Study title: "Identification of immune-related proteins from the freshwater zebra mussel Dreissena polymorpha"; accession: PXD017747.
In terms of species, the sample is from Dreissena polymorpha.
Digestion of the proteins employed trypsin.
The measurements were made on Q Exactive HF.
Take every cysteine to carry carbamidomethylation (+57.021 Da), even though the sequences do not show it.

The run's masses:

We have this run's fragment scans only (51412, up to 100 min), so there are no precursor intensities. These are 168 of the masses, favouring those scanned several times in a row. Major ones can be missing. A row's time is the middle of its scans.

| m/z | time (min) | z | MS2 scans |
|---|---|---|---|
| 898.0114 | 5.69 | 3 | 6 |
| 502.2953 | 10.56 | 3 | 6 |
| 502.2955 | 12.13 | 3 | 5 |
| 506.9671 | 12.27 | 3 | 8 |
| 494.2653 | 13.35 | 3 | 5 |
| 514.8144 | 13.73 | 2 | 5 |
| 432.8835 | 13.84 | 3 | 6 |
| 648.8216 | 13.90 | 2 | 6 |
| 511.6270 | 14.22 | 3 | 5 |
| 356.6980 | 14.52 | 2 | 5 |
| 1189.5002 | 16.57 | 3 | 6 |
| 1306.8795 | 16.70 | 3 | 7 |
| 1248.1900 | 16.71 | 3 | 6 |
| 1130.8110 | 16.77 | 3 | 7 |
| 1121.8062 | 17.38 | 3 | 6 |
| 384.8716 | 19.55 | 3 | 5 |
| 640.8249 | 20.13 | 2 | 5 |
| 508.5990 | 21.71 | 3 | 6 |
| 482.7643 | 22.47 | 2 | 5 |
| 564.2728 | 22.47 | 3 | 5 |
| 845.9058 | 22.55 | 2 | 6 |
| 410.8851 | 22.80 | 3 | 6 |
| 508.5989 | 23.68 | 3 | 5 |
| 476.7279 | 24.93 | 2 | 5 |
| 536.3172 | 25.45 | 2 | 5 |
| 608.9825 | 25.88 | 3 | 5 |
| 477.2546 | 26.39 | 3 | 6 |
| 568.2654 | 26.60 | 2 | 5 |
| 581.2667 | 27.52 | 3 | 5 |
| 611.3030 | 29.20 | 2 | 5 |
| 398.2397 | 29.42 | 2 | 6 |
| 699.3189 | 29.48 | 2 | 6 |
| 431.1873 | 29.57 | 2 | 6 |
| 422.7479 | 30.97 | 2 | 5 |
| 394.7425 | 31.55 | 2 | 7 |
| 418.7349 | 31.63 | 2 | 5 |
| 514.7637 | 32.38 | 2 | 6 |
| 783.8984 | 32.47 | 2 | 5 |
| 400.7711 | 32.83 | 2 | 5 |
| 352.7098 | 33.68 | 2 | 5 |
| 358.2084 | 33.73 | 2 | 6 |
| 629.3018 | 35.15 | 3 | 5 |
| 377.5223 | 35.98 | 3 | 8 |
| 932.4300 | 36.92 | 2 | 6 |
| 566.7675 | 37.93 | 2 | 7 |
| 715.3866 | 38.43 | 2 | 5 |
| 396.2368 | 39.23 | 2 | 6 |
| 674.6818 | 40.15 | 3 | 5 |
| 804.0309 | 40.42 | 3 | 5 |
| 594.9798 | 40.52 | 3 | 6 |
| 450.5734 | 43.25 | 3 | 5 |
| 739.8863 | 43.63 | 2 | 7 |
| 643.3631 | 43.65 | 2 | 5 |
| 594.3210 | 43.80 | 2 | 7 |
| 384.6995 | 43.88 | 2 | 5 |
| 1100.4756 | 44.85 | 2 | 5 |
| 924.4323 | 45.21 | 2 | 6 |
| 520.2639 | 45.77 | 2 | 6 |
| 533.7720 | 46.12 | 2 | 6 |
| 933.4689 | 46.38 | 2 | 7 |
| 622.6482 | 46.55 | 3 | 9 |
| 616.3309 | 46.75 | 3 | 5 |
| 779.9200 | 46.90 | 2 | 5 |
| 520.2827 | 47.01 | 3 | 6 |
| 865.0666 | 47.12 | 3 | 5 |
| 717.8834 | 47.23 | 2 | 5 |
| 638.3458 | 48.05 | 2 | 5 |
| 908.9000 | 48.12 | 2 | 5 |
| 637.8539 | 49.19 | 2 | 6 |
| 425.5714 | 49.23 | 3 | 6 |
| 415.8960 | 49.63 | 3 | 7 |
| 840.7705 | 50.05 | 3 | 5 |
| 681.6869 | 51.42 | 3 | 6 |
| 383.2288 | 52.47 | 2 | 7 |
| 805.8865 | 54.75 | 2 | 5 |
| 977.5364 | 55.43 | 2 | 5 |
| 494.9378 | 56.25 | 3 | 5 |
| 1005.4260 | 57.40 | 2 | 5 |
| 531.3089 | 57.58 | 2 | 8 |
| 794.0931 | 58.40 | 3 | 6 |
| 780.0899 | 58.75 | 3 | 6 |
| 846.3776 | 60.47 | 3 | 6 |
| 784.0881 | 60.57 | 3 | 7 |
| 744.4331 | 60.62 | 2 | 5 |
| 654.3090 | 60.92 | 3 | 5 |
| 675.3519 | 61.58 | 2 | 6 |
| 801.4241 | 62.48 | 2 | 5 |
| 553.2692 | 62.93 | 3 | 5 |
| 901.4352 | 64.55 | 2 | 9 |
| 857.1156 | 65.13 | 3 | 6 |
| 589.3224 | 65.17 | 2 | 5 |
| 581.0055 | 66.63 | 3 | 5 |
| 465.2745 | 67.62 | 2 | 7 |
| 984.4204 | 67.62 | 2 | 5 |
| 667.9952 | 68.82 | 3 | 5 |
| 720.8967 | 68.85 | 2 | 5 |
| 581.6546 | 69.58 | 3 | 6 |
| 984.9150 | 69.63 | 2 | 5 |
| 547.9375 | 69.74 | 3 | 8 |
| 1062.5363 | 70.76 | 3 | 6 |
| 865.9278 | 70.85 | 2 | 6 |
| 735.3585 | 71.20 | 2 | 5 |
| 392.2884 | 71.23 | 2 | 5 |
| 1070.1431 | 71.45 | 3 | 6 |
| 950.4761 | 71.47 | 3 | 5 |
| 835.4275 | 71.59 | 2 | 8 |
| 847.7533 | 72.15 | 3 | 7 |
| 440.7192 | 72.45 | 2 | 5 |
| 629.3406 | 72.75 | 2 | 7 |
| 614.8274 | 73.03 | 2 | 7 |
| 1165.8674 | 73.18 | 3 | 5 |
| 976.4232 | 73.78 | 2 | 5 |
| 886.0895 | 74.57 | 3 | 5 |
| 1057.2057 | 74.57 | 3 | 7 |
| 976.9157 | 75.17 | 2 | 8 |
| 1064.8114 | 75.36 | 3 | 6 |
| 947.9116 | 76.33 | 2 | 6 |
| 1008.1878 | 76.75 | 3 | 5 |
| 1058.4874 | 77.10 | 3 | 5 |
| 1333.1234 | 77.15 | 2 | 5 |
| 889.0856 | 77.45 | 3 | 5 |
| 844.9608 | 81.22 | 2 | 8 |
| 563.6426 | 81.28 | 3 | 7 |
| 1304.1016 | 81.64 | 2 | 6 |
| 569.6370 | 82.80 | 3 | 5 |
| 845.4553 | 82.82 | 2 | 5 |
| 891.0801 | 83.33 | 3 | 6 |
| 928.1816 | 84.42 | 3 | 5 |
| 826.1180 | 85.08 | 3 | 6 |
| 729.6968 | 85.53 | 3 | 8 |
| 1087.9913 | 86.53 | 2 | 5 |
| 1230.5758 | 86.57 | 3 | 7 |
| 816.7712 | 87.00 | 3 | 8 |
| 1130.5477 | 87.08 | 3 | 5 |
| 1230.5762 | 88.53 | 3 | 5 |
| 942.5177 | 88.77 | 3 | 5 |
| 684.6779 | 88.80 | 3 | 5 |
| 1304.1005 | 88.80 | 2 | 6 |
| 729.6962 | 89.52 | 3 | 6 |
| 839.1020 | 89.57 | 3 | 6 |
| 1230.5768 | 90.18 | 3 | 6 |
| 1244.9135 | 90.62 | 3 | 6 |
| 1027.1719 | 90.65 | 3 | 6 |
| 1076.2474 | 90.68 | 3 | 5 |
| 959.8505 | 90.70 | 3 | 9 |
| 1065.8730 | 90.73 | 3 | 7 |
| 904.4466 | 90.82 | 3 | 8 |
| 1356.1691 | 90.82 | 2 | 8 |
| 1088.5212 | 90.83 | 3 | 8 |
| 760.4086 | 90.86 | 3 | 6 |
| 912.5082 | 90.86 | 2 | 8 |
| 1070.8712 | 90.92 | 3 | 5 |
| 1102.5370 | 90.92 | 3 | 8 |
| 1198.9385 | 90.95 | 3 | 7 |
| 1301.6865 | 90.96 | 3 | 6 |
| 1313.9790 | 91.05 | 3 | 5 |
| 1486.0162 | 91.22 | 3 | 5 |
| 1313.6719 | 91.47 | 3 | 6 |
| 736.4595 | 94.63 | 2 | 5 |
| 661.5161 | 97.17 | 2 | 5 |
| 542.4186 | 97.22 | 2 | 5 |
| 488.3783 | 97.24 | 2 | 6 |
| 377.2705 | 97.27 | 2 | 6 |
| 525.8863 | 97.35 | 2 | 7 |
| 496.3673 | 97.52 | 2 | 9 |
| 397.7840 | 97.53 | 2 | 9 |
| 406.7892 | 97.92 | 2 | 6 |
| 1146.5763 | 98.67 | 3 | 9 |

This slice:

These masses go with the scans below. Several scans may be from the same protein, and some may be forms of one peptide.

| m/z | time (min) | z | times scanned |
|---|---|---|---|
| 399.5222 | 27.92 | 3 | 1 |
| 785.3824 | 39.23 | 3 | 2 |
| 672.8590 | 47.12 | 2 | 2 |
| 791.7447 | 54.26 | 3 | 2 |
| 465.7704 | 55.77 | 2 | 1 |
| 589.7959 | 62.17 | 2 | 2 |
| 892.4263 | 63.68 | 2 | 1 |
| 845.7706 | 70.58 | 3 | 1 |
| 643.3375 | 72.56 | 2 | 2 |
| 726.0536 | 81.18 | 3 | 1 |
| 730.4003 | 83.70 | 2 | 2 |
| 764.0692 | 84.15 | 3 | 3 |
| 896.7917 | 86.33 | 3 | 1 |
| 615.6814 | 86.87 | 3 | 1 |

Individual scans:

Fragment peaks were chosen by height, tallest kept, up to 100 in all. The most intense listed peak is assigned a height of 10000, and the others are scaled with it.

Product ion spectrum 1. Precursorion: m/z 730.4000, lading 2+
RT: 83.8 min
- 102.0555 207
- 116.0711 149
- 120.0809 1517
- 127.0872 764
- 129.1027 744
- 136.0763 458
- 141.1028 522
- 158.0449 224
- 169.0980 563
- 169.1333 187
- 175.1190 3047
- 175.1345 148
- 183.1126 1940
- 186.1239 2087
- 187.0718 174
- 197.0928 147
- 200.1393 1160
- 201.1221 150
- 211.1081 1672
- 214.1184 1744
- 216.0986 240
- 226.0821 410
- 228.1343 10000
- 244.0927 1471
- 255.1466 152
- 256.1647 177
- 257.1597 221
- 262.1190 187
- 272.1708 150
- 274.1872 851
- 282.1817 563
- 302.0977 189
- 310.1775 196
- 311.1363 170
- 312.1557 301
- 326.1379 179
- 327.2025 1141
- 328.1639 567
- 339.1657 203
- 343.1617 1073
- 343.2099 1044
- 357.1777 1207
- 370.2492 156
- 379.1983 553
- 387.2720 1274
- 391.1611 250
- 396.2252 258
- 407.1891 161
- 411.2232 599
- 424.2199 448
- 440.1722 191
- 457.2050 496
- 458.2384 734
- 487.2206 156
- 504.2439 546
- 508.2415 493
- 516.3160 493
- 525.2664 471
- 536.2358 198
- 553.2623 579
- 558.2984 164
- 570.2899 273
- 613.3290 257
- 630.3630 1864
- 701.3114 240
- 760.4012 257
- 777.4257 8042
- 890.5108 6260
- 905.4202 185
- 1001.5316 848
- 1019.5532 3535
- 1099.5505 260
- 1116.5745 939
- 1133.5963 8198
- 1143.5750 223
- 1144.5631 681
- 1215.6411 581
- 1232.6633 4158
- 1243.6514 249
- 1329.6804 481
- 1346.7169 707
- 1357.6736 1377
Peak labels: no ion series assigned
First choice: unassigned

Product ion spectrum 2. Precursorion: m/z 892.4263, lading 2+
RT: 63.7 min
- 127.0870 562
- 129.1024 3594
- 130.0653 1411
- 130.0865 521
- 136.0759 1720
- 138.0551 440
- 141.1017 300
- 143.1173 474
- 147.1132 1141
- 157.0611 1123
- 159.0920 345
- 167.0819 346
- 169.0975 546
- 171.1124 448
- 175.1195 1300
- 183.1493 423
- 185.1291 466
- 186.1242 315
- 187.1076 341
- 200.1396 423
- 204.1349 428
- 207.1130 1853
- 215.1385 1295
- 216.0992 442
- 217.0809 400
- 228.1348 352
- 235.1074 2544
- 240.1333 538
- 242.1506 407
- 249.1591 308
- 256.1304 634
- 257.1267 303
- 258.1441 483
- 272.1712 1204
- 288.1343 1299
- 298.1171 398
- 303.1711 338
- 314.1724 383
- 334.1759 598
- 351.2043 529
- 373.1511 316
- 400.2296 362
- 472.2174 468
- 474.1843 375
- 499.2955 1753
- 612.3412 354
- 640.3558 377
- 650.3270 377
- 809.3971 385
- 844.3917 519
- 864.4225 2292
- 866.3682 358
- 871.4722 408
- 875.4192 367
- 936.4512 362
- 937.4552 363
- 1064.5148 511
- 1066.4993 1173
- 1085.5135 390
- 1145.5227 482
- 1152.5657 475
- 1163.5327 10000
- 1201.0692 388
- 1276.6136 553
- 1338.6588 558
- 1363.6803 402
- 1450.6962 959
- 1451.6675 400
Peak labels: 136.0759 -> immonium Y, 169.0975 -> int. VS-H2O, 175.1195 -> y1, 187.1076 -> int. VS, 200.1396 -> int. VQ-CO, 207.1130 -> a2, 228.1348 -> int. VQ, 235.1074 -> b2, 272.1712 -> y2, 334.1759 -> b3, 400.2296 -> y3, 499.2955 -> y4, 864.4225 -> y7, 1145.5227 -> y10-H2O, 1163.5327 -> y10, 1276.6136 -> y11
First choice: SFVSSLPSDYSDVQPR
Certainty: very strong
Other candidates: none
Protein: Mitochondrial fission factor (DPMN_069440, A0A9D3Z1H8)

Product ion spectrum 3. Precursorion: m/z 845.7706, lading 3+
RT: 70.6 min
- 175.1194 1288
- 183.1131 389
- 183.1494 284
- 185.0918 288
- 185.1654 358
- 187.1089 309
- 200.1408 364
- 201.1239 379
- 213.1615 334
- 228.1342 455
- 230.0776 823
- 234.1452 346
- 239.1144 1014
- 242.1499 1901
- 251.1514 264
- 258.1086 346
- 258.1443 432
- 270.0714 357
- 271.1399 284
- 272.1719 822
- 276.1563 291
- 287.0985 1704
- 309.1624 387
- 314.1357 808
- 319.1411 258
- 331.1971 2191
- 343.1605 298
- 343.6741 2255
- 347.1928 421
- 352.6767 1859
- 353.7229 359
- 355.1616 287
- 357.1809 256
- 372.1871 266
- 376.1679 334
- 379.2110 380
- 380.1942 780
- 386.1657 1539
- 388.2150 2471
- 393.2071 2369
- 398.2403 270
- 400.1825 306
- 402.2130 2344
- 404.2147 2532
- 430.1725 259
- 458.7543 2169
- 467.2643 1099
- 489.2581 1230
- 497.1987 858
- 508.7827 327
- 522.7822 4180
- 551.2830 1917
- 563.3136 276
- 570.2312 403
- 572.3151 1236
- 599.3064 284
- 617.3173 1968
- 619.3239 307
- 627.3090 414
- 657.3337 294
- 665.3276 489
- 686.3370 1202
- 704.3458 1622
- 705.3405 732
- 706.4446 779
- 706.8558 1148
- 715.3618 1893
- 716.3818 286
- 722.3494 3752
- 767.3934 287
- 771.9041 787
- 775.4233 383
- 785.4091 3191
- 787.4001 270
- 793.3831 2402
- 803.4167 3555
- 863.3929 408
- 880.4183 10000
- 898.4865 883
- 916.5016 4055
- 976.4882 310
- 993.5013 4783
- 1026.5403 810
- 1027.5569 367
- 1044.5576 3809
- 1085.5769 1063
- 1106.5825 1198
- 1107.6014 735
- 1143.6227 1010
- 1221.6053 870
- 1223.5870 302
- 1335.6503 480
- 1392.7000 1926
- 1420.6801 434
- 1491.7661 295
Peak labels: 183.1131 -> int. IS-H2O, 185.1654 -> int. VL-CO, 187.1089 -> int. SV, 200.1408 -> int. QV-CO, 201.1239 -> int. IS, 213.1615 -> int. VL, 228.1342 -> int. QV, 230.0776 -> int. ND, 239.1144 -> b2, 242.1499 -> int. LQ, 251.1514 -> int. HL, 258.1086 -> int. GAE, 258.1443 -> y2-H2O, 271.1399 -> int. VGN, 276.1563 -> y2, 287.0985 -> int. GND, 309.1624 -> b5 2+, 319.1411 -> int. GNF, 343.1605 -> int. NDL, 343.6741 -> b6-H2O 2+, 347.1928 -> y3, 352.6767 -> b6 2+, 376.1679 -> b3, 379.2110 -> int. HLQ, 386.1657 -> int. VGND, 393.2071 -> b7-H2O 2+, 398.2403 -> int. LQVG, 400.1825 -> int. GNDL, 402.2130 -> b7 2+, 404.2147 -> y4, 458.7543 -> b8 2+, 489.2581 -> b4, 522.7822 -> b9 2+, 551.2830 -> y5, 563.3136 -> b10-H2O 2+, 572.3151 -> b10 2+, 599.3064 -> b5-H2O, 617.3173 -> b5, 665.3276 -> y6, 686.3370 -> b6-H2O, 704.3458 -> b6, 706.8558 -> b13-NH3 2+, 715.3618 -> b13 2+, 722.3494 -> y7, 771.9041 -> b14 2+, 775.4233 -> a7, 785.4091 -> b7-H2O, 793.3831 -> y8, 803.4167 -> b7, 863.3929 -> y9-NH3, 880.4183 -> y9, 898.4865 -> b8-H2O, 916.5016 -> b8, 976.4882 -> y10-NH3, 993.5013 -> y10, 1026.5403 -> b9-H2O, 1044.5576 -> b9, 1106.5825 -> y11, 1143.6227 -> b10, 1221.6053 -> y12, 1335.6503 -> y13, 1491.7661 -> y15
First choice: HTHLQSVLQVGNDLISAGNFGAEK
Certainty: very strong
Other candidates: none
Protein: Uncharacterized protein (DPMN_099620, A0A9D4R7E4)

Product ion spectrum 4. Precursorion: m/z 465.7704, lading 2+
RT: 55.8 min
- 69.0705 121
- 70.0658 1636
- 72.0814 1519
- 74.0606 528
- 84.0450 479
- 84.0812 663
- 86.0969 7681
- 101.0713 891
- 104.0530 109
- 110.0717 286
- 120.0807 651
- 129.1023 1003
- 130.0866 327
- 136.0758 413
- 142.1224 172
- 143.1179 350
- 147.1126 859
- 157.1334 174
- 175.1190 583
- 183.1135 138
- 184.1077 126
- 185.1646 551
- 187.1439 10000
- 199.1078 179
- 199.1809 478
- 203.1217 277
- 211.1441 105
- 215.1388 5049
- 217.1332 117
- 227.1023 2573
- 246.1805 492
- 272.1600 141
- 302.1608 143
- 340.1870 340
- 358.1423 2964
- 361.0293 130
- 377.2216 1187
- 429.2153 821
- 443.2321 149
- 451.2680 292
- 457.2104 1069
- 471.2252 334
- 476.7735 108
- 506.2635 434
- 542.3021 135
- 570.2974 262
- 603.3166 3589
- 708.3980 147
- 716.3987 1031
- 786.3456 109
Peak labels: 70.0658 -> immonium P, 72.0814 -> immonium V, 74.0606 -> a1, 84.0450 -> immonium E-H2O, 84.0812 -> immonium K-NH3, 86.0969 -> immonium L/I, 104.0530 -> immonium M, 129.1023 -> y1-H2O, 130.0866 -> y1-NH3, 147.1126 -> y1, 187.1439 -> a2, 199.1078 -> int. PE-CO, 211.1441 -> int. IP, 215.1388 -> b2, 227.1023 -> int. PE, 246.1805 -> y2, 302.1608 -> y5 2+, 340.1870 -> int. IPE, 358.1423 -> int. PEM, 377.2216 -> y3, 457.2104 -> int. PEMV, 471.2252 -> int. IPEM, 506.2635 -> y4, 603.3166 -> y5, 716.3987 -> y6
First choice: TLIPEMVK
Certainty: very strong
Other candidates: none
Protein: methylmalonyl-CoA mutase (DPMN_058799, A0A9D4C2V9)

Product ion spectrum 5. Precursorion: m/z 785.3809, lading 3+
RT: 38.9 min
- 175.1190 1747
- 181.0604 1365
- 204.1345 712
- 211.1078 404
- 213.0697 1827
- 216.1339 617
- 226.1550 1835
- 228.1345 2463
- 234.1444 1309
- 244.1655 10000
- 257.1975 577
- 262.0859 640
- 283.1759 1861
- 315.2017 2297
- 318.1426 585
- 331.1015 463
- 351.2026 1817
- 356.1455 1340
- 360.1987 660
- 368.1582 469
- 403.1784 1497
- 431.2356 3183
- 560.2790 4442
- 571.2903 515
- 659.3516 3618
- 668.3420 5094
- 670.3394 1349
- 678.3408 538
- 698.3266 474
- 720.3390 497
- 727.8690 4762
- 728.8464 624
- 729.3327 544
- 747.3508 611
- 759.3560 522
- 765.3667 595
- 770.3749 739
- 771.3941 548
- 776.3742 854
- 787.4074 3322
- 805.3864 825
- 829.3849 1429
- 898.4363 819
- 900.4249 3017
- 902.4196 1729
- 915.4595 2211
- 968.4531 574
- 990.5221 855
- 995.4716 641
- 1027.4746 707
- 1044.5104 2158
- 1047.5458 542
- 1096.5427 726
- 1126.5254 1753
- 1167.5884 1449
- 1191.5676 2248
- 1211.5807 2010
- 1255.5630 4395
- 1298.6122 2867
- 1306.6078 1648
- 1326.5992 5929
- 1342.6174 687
Peak labels: no ion series assigned
First choice: no reliable match

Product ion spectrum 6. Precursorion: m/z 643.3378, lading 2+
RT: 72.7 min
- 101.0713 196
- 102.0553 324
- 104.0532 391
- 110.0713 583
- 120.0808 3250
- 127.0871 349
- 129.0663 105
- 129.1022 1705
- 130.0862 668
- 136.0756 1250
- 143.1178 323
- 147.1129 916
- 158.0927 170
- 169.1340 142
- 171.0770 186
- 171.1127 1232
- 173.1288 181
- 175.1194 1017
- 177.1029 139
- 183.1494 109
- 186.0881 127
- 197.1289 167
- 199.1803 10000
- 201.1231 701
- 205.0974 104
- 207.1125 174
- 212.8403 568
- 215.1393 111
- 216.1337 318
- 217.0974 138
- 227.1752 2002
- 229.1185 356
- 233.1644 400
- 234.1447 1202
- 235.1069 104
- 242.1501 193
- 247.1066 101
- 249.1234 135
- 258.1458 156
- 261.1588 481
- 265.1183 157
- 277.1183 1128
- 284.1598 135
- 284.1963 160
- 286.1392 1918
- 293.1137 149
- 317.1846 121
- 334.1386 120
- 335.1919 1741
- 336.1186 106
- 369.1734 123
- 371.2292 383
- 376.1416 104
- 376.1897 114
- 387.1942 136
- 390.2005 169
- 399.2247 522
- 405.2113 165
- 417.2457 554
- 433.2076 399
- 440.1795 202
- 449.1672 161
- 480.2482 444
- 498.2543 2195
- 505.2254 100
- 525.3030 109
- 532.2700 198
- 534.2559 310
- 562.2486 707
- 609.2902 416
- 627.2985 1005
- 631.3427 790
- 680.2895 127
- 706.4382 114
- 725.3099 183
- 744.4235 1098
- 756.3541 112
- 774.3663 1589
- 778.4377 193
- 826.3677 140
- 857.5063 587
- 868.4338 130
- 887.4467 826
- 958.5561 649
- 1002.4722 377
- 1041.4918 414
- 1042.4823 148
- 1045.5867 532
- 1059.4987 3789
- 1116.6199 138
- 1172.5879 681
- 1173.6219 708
Peak labels: 102.0553 -> immonium E, 120.0808 -> immonium F, 129.1022 -> y1-H2O, 130.0862 -> y1-NH3, 136.0756 -> immonium Y, 143.1178 -> int. IG-CO, 147.1129 -> y1, 171.1127 -> int. IG, 199.1803 -> a2, 201.1231 -> int. DI-CO, 216.1337 -> y2-H2O, 227.1752 -> b2, 229.1185 -> int. DI, 233.1644 -> int. IF-CO, 234.1447 -> y2, 247.1066 -> int. YT-H2O, 249.1234 -> int. FE-CO, 261.1588 -> int. IF, 265.1183 -> int. YT, 277.1183 -> int. FE, 284.1963 -> b3, 286.1392 -> int. IGD, 293.1137 -> int. EY, 317.1846 -> y3-H2O, 335.1919 -> y3, 371.2292 -> a4, 376.1897 -> int. DIF, 390.2005 -> int. IFE, 399.2247 -> b4, 433.2076 -> int. GDIF, 440.1795 -> int. FEY, 480.2482 -> y4-H2O, 498.2543 -> y4, 505.2254 -> int. DIFE, 609.2902 -> y5-H2O, 627.2985 -> y5, 756.3541 -> y6-H2O, 774.3663 -> y6, 887.4467 -> y7, 1002.4722 -> y8, 1041.4918 -> y9-H2O, 1059.4987 -> y9, 1172.5879 -> y10
First choice: IIGDIFEYTSK
Certainty: very strong
Other candidates: none
Protein: methylmalonyl-CoA mutase (DPMN_058799, A0A9D4C2V9)

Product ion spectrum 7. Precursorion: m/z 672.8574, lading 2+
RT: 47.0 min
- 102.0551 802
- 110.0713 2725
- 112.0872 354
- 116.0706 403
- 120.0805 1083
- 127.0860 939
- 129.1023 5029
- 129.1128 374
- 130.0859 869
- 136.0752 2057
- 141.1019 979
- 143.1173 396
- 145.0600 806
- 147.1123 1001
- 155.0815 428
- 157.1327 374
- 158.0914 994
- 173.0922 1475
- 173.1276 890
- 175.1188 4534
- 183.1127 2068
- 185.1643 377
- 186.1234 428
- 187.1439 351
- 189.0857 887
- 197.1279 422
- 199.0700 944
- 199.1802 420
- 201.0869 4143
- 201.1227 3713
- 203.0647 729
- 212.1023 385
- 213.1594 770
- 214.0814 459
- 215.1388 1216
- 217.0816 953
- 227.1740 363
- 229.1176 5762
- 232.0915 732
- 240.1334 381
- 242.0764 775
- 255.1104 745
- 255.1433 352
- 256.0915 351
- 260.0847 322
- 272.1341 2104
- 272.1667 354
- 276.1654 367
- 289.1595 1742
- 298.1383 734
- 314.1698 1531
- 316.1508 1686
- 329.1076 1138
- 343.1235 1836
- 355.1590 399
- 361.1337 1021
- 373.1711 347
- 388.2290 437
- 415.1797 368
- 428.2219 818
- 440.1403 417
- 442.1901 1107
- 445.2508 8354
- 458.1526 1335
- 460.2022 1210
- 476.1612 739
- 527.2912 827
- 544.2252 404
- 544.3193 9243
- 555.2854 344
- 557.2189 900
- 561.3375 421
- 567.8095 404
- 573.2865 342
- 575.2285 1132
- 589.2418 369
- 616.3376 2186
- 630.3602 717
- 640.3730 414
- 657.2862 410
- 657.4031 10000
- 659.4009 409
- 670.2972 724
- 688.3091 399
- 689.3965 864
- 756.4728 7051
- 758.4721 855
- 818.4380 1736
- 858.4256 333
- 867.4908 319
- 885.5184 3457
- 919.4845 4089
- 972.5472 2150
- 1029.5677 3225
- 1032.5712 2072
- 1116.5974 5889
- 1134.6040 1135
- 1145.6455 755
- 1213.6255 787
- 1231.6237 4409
Peak labels: 102.0551 -> immonium E, 112.0872 -> immonium R-NH3, 129.1128 -> immonium R, 145.0600 -> int. SG, 158.0914 -> y1-NH3, 175.1188 -> y1, 185.1643 -> int. VI-CO, 189.0857 -> int. SE-CO, 199.0700 -> int. SE-H2O, 201.1227 -> a2, 203.0647 -> int. DS, 213.1594 -> int. VI, 214.0814 -> int. SGS-H2O, 217.0816 -> int. SE, 229.1176 -> b2, 232.0915 -> int. SGS, 242.0764 -> int. DSG-H2O, 260.0847 -> int. DSG, 272.1341 -> y2-NH3, 289.1595 -> y2, 298.1383 -> b3-H2O, 316.1508 -> b3, 355.1590 -> b4-H2O, 361.1337 -> int. SGSE, 373.1711 -> b4, 388.2290 -> y3, 428.2219 -> y4-NH3, 442.1901 -> b5-H2O, 445.2508 -> y4, 460.2022 -> b5, 527.2912 -> y5-NH3, 544.3193 -> y5, 589.2418 -> b6, 640.3730 -> y6-NH3, 657.4031 -> y6, 670.2972 -> b7-H2O, 688.3091 -> b7, 756.4728 -> y7, 885.5184 -> y8, 972.5472 -> y9, 1029.5677 -> y10, 1116.5974 -> y11, 1213.6255 -> y12-H2O, 1231.6237 -> y12
First choice: IDSGSEVIVGVNR
Certainty: very strong
Other candidates: none
Protein: methylmalonyl-CoA mutase (DPMN_058799, A0A9D4C2V9)

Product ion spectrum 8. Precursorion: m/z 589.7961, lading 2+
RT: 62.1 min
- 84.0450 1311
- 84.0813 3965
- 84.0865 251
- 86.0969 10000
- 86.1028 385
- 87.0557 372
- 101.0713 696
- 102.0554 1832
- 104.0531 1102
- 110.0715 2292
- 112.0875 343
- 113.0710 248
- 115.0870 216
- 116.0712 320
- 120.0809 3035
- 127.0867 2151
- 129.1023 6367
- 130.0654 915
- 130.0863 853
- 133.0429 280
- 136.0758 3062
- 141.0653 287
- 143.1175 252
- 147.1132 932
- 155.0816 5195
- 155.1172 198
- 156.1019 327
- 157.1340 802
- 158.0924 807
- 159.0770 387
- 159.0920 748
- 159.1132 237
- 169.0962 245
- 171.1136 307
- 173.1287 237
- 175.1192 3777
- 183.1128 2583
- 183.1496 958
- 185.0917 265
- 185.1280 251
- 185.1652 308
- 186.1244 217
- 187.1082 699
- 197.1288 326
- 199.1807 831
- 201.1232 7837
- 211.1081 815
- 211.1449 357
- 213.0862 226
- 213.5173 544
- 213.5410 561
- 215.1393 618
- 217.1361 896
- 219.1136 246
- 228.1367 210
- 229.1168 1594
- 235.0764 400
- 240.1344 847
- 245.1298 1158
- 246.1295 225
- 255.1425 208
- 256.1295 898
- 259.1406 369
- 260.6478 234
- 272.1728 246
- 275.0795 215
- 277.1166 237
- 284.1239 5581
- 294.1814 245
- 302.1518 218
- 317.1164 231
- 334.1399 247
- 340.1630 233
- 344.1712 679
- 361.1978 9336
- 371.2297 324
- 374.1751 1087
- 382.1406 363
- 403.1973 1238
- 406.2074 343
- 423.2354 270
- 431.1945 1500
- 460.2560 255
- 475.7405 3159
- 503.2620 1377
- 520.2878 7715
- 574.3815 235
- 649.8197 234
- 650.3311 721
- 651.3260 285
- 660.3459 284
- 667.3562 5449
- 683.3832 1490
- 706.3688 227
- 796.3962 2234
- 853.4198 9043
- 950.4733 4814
Peak labels: 84.0450 -> immonium E-H2O, 102.0554 -> a1, 112.0875 -> immonium R-NH3, 120.0809 -> immonium F, 158.0924 -> y1-NH3, 175.1192 -> y1, 201.1232 -> a2, 211.1081 -> b2-H2O, 229.1168 -> b2, 259.1406 -> y2-NH3, 284.1239 -> int. PGE, 334.1399 -> int. GEF, 406.2074 -> y3-NH3, 423.2354 -> y3, 431.1945 -> int. PGEF, 475.7405 -> y8 2+, 503.2620 -> y4-NH3, 520.2878 -> y4, 650.3311 -> y5-NH3, 667.3562 -> y5, 796.3962 -> y6, 853.4198 -> y7, 950.4733 -> y8
First choice: EVPGEFPFTR
Certainty: very strong
Other candidates: none
Protein: methylmalonyl-CoA mutase (DPMN_058799, A0A9D4C2V9)

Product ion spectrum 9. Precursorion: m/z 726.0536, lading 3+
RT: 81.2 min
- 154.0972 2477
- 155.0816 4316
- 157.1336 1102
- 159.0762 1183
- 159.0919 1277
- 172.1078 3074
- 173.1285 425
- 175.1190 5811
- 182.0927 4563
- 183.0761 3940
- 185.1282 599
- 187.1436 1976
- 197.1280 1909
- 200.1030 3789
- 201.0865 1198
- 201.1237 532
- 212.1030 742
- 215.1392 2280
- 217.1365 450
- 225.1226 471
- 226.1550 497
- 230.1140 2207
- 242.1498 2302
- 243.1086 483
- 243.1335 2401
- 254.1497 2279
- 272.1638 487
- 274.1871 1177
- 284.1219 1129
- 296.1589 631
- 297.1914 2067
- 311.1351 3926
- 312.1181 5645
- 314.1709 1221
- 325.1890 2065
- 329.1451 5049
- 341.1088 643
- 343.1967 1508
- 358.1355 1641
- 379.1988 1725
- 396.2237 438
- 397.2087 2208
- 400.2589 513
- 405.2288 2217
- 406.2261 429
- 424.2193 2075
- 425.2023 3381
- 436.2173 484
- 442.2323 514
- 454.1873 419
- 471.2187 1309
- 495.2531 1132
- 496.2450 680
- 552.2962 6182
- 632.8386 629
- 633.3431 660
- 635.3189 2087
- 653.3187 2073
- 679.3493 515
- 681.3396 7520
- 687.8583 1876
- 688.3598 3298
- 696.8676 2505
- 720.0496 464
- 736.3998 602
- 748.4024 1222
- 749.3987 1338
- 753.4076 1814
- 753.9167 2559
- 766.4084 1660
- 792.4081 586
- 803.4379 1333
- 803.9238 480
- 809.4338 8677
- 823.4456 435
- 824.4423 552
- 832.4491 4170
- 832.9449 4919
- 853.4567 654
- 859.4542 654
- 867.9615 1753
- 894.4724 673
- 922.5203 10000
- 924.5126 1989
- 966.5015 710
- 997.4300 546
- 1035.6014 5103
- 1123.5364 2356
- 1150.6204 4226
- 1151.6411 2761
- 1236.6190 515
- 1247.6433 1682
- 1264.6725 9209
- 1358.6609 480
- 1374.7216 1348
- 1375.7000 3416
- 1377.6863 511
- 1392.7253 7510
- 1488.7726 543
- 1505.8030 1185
Peak labels: 157.1336 -> int. LA-CO, 159.0762 -> int. GT, 172.1078 -> a2, 175.1190 -> y1, 182.0927 -> b2-H2O, 183.0761 -> b2-NH3, 185.1282 -> int. LA, 187.1436 -> int. TI-CO, 197.1280 -> int. TI-H2O, 200.1030 -> b2, 201.0865 -> int. AE, 212.1030 -> int. AGT-H2O, 215.1392 -> int. TI, 225.1226 -> int. EL-H2O, 230.1140 -> int. AGT, 242.1498 -> int. IQ, 243.1086 -> int. QN, 243.1335 -> int. EL, 274.1871 -> y2, 296.1589 -> int. AEL-H2O, 311.1351 -> b3-H2O, 312.1181 -> b3-NH3, 314.1709 -> int. AEL, 325.1890 -> int. TIQ-H2O, 329.1451 -> b3, 343.1967 -> int. TIQ, 358.1355 -> int. QND, 405.2288 -> y3, 424.2193 -> b4-H2O, 425.2023 -> b4-NH3, 442.2323 -> b4, 471.2187 -> int. IQND, 495.2531 -> b5-H2O, 496.2450 -> b5-NH3, 552.2962 -> y4, 632.8386 -> y10 2+, 633.3431 -> y10 2+ isotope, 653.3187 -> b7-H2O, 681.3396 -> y5, 687.8583 -> y11-H2O 2+, 688.3598 -> y11-NH3 2+, 696.8676 -> y11 2+, 720.0496 -> precursor-H2O 3+, 748.4024 -> b14 2+, 753.4076 -> y12 2+, 766.4084 -> b8-H2O, 792.4081 -> y6-NH3, 803.9238 -> y13 2+, 809.4338 -> y6, 823.4456 -> y14-H2O 2+, 832.4491 -> y14 2+, 832.9449 -> y14 2+ isotope, 859.4542 -> y15-NH3 2+, 867.9615 -> y15 2+, 894.4724 -> b9-H2O, 922.5203 -> y7, 924.5126 -> y16 2+, 1035.6014 -> y8, 1123.5364 -> b11-H2O, 1150.6204 -> y9, 1236.6190 -> b12-H2O, 1247.6433 -> y10-NH3, 1264.6725 -> y10, 1374.7216 -> y11-H2O, 1375.7000 -> y11-NH3, 1392.7253 -> y11, 1488.7726 -> y12-NH3, 1505.8030 -> y12
First choice: QAELAGTIQNDILKEFMVR
Certainty: very strong
Other candidates: none
Protein: methylmalonyl-CoA mutase (DPMN_058799, A0A9D4C2V9)

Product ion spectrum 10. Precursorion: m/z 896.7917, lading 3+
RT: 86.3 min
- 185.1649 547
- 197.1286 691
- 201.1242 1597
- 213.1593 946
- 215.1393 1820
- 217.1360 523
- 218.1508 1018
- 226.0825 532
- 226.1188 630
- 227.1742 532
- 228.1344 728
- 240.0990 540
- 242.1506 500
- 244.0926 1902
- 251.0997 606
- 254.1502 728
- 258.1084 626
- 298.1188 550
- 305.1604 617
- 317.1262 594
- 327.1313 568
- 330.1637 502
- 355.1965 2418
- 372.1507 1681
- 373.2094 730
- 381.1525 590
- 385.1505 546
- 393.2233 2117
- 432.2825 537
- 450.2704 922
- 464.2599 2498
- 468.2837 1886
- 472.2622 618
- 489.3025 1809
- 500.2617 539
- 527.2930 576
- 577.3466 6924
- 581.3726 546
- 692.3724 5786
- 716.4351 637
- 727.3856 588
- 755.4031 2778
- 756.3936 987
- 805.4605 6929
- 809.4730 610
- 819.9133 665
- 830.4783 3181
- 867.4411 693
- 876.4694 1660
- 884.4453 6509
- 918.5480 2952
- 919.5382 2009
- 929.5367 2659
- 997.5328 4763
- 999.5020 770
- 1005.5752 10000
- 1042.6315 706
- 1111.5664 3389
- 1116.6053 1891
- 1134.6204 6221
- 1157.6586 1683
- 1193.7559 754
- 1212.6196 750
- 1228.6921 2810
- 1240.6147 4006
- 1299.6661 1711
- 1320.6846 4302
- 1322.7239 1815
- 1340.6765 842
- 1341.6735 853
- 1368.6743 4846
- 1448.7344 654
Peak labels: 201.1242 -> int. SL, 226.0825 -> int. NE-H2O, 227.1742 -> int. LI, 228.1344 -> int. IN, 240.0990 -> int. QE-H2O, 242.1506 -> b2, 244.0926 -> int. NE, 258.1084 -> int. QE, 305.1604 -> y2-NH3, 330.1637 -> int. ESL, 372.1507 -> int. NEQ, 393.2233 -> y3, 464.2599 -> y4, 527.2930 -> b4, 577.3466 -> y5, 692.3724 -> y6, 755.4031 -> b6, 805.4605 -> y7, 884.4453 -> b7, 918.5480 -> y8, 997.5328 -> b8, 1005.5752 -> y9, 1111.5664 -> b9, 1116.6053 -> y10-H2O, 1134.6204 -> y10, 1212.6196 -> a10, 1240.6147 -> b10, 1320.6846 -> y11, 1340.6765 -> a11, 1341.6735 -> a11 isotope, 1368.6743 -> b11, 1448.7344 -> y12
First choice: IQERIDEINEQWESLIDLAAFR
Certainty: very strong
Other candidates: none
Protein: Uncharacterized protein (DPMN_099620, A0A9D4R7E4)

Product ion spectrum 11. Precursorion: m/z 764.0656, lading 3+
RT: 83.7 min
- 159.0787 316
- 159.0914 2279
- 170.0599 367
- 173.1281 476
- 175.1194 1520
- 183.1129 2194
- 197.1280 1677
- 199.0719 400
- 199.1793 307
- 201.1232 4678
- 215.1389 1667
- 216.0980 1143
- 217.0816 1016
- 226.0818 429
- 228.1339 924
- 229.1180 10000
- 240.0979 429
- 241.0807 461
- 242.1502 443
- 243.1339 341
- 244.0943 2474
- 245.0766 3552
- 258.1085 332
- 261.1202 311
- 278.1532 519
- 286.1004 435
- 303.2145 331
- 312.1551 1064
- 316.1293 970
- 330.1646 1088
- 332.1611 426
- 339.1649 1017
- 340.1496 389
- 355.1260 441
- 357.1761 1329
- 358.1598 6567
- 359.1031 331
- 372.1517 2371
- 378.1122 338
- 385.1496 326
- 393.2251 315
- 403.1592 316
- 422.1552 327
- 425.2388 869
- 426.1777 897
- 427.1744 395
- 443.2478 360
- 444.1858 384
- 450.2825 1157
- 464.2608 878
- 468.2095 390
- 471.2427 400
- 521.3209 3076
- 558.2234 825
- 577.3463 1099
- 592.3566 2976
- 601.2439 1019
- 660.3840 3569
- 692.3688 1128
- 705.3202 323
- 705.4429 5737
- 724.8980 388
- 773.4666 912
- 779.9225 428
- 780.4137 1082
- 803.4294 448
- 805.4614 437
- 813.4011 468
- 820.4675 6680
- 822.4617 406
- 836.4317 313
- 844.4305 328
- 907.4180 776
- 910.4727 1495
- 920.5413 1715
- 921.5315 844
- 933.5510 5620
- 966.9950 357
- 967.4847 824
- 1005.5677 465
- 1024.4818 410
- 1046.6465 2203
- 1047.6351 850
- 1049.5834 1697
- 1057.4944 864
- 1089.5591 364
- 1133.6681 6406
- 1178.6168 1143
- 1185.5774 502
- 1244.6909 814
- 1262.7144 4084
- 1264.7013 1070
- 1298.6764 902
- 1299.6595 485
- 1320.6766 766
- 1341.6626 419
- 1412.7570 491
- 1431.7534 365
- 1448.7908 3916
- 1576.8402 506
Peak labels: 159.0914 -> immonium W, 199.0719 -> int. ES-H2O, 201.1232 -> a2, 215.1389 -> int. EI-CO, 216.0980 -> int. NE-CO, 217.0816 -> int. ES, 226.0818 -> int. NE-H2O, 228.1339 -> int. IN, 229.1180 -> b2, 240.0979 -> int. EQ-H2O, 243.1339 -> int. EI, 244.0943 -> int. NE, 245.0766 -> int. DE, 258.1085 -> int. EQ, 303.2145 -> y2, 316.1293 -> int. WE, 330.1646 -> a3, 339.1649 -> int. EIN-H2O, 340.1496 -> b3-H2O, 357.1761 -> int. EIN, 358.1598 -> b3, 372.1517 -> int. NEQ, 385.1496 -> int. WES-H2O, 403.1592 -> int. WES, 426.1777 -> int. EQW-H2O, 443.2478 -> a4, 444.1858 -> int. EQW, 450.2825 -> y3, 471.2427 -> b4, 521.3209 -> y4, 592.3566 -> y5, 705.4429 -> y6, 724.8980 -> y12 2+, 779.9225 -> y13-H2O 2+, 780.4137 -> y13-NH3 2+, 820.4675 -> y7, 910.4727 -> y15 2+, 933.5510 -> y8, 1046.6465 -> y9, 1133.6681 -> y10, 1244.6909 -> y11-H2O, 1262.7144 -> y11, 1431.7534 -> y12-NH3, 1448.7908 -> y12, 1576.8402 -> y13
First choice: IDEINEQWESLIDLAAFRK
Certainty: very strong
Other candidates: none
Protein: Uncharacterized protein (DPMN_099620, A0A9D4R7E4)

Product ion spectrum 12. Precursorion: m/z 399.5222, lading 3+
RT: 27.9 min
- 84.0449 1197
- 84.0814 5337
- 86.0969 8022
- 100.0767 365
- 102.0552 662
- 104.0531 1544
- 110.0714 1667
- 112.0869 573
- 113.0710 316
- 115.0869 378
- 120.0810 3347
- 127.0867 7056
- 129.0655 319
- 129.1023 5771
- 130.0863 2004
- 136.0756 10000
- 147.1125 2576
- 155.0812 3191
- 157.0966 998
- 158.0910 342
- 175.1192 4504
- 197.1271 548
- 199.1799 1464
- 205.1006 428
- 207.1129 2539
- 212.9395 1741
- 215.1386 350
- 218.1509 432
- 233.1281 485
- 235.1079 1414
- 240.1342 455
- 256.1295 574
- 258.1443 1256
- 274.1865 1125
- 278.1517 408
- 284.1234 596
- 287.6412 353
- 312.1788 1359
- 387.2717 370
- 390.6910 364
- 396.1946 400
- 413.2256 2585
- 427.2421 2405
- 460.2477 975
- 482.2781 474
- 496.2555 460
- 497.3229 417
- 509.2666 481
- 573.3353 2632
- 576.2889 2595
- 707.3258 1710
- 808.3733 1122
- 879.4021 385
Peak labels: 104.0531 -> immonium M, 110.0714 -> immonium H, 112.0869 -> immonium R-NH3, 127.0867 -> a2, 136.0756 -> immonium Y, 155.0812 -> b2, 158.0910 -> y1-NH3, 175.1192 -> y1, 207.1129 -> y3 2+, 235.1079 -> int. YA, 312.1788 -> y2, 396.1946 -> y3-NH3, 413.2256 -> y3, 576.2889 -> y4, 707.3258 -> y5, 808.3733 -> y6, 879.4021 -> y7
First choice: GPYATMYTHR
Certainty: very strong
Other candidates: none
Protein: methylmalonyl-CoA mutase (DPMN_058799, A0A9D4C2V9)

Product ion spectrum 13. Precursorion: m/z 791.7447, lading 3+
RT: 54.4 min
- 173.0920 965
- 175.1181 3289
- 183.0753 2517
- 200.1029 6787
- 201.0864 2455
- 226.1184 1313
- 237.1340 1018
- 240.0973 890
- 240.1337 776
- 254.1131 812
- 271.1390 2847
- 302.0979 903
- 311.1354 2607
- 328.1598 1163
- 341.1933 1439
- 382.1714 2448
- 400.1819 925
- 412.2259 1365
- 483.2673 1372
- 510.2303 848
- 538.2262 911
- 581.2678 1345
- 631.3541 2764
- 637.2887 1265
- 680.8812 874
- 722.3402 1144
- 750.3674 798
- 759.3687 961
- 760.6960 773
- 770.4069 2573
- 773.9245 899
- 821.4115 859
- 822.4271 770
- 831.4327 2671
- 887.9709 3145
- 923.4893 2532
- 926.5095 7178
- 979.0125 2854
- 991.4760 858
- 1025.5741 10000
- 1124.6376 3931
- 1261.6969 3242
Peak labels: 173.0920 -> a2, 183.0753 -> b2-H2O, 200.1029 -> int. AQ, 201.0864 -> b2, 237.1340 -> int. VH, 254.1131 -> b3-H2O, 271.1390 -> int. AAQ, 302.0979 -> int. DAD, 328.1598 -> int. AQQ, 341.1933 -> y3, 382.1714 -> b4-H2O, 400.1819 -> b4, 412.2259 -> y4, 483.2673 -> y5, 510.2303 -> b5-H2O, 581.2678 -> b6-H2O, 631.3541 -> y13 2+, 680.8812 -> y14 2+, 770.4069 -> y8, 773.9245 -> y16 2+, 822.4271 -> y17-H2O 2+, 831.4327 -> y17 2+, 887.9709 -> y18 2+, 923.4893 -> y19 2+, 926.5095 -> y10, 979.0125 -> y20-NH3 2+, 1025.5741 -> y11, 1124.6376 -> y12, 1261.6969 -> y13
First choice: EAAQQAIDADVHVVGVSSLAAGHK
Certainty: very strong
Other candidates: none
Protein: methylmalonyl-CoA mutase (DPMN_058799, A0A9D4C2V9)

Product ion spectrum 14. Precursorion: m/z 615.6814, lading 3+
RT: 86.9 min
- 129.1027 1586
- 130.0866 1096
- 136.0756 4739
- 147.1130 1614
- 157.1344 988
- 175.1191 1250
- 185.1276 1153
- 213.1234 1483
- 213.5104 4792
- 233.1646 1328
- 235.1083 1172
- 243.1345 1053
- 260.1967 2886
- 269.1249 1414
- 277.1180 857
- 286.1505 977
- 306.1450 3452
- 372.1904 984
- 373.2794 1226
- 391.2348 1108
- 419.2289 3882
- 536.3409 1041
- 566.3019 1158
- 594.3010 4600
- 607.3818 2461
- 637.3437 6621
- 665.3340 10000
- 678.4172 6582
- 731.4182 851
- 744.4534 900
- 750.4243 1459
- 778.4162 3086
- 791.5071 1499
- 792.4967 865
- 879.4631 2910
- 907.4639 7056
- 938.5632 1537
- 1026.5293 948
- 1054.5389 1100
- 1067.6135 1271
Peak labels: 129.1027 -> y1-H2O, 130.0866 -> y1-NH3, 136.0756 -> immonium Y, 147.1130 -> y1, 157.1344 -> int. AI-CO, 185.1276 -> int. AI, 235.1083 -> int. AY, 243.1345 -> int. IE, 260.1967 -> y2, 269.1249 -> b2-NH3, 277.1180 -> int. EF, 286.1505 -> b2, 306.1450 -> int. AAY, 373.2794 -> y3, 419.2289 -> int. LAAY, 536.3409 -> y4, 566.3019 -> a5, 594.3010 -> b5, 607.3818 -> y5, 637.3437 -> a6, 665.3340 -> b6, 678.4172 -> y6, 750.4243 -> a7, 778.4162 -> b7, 791.5071 -> y7, 879.4631 -> a8, 907.4639 -> b8, 938.5632 -> y8, 1026.5293 -> a9, 1054.5389 -> b9, 1067.6135 -> y9
First choice: ERPPNAIEFLAAYLLK
Certainty: very strong
Other candidates: none
Protein: Dpy-30-like protein (DPMN_101677, A0A9D4LLK8)

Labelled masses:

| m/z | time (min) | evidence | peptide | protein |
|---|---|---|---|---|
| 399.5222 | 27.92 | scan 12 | GPYATMYTHR | methylmalonyl-CoA mutase (A0A9D4C2V9) |
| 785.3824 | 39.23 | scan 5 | no label | - |
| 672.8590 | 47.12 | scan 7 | IDSGSEVIVGVNR | methylmalonyl-CoA mutase (A0A9D4C2V9) |
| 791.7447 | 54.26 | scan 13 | EAAQQAIDADVHVVGVSSLAAGHK | methylmalonyl-CoA mutase (A0A9D4C2V9) |
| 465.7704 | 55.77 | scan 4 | TLIPEMVK | methylmalonyl-CoA mutase (A0A9D4C2V9) |
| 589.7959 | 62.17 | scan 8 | EVPGEFPFTR | methylmalonyl-CoA mutase (A0A9D4C2V9) |
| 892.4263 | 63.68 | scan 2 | SFVSSLPSDYSDVQPR | Mitochondrial fission factor (A0A9D3Z1H8) |
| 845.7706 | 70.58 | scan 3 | HTHLQSVLQVGNDLISAGNFGAEK | Uncharacterized protein (A0A9D4R7E4) |
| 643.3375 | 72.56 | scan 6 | IIGDIFEYTSK | methylmalonyl-CoA mutase (A0A9D4C2V9) |
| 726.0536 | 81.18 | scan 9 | QAELAGTIQNDILKEFMVR | methylmalonyl-CoA mutase (A0A9D4C2V9) |
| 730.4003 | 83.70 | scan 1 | no label | - |
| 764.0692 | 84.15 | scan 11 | IDEINEQWESLIDLAAFRK | Uncharacterized protein (A0A9D4R7E4) |
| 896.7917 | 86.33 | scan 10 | IQERIDEINEQWESLIDLAAFR | Uncharacterized protein (A0A9D4R7E4) |
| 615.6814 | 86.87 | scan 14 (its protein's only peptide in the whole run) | ERPPNAIEFLAAYLLK | Dpy-30-like protein (A0A9D4LLK8) (rests on one peptide) |

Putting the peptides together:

- Scans 3, 10 and 11: 3 peptides of Uncharacterized protein (DPMN_099620, A0A9D4R7E4). These scans cover residues 9-55 of its 80 residues.
- Scans 4, 6, 7, 8, 9, 12 and 13: 7 peptides of methylmalonyl-CoA mutase (DPMN_058799, A0A9D4C2V9). These scans cover residues 92-111, 218-236, 249-259, 487-499 and 664-695 of its 759 residues.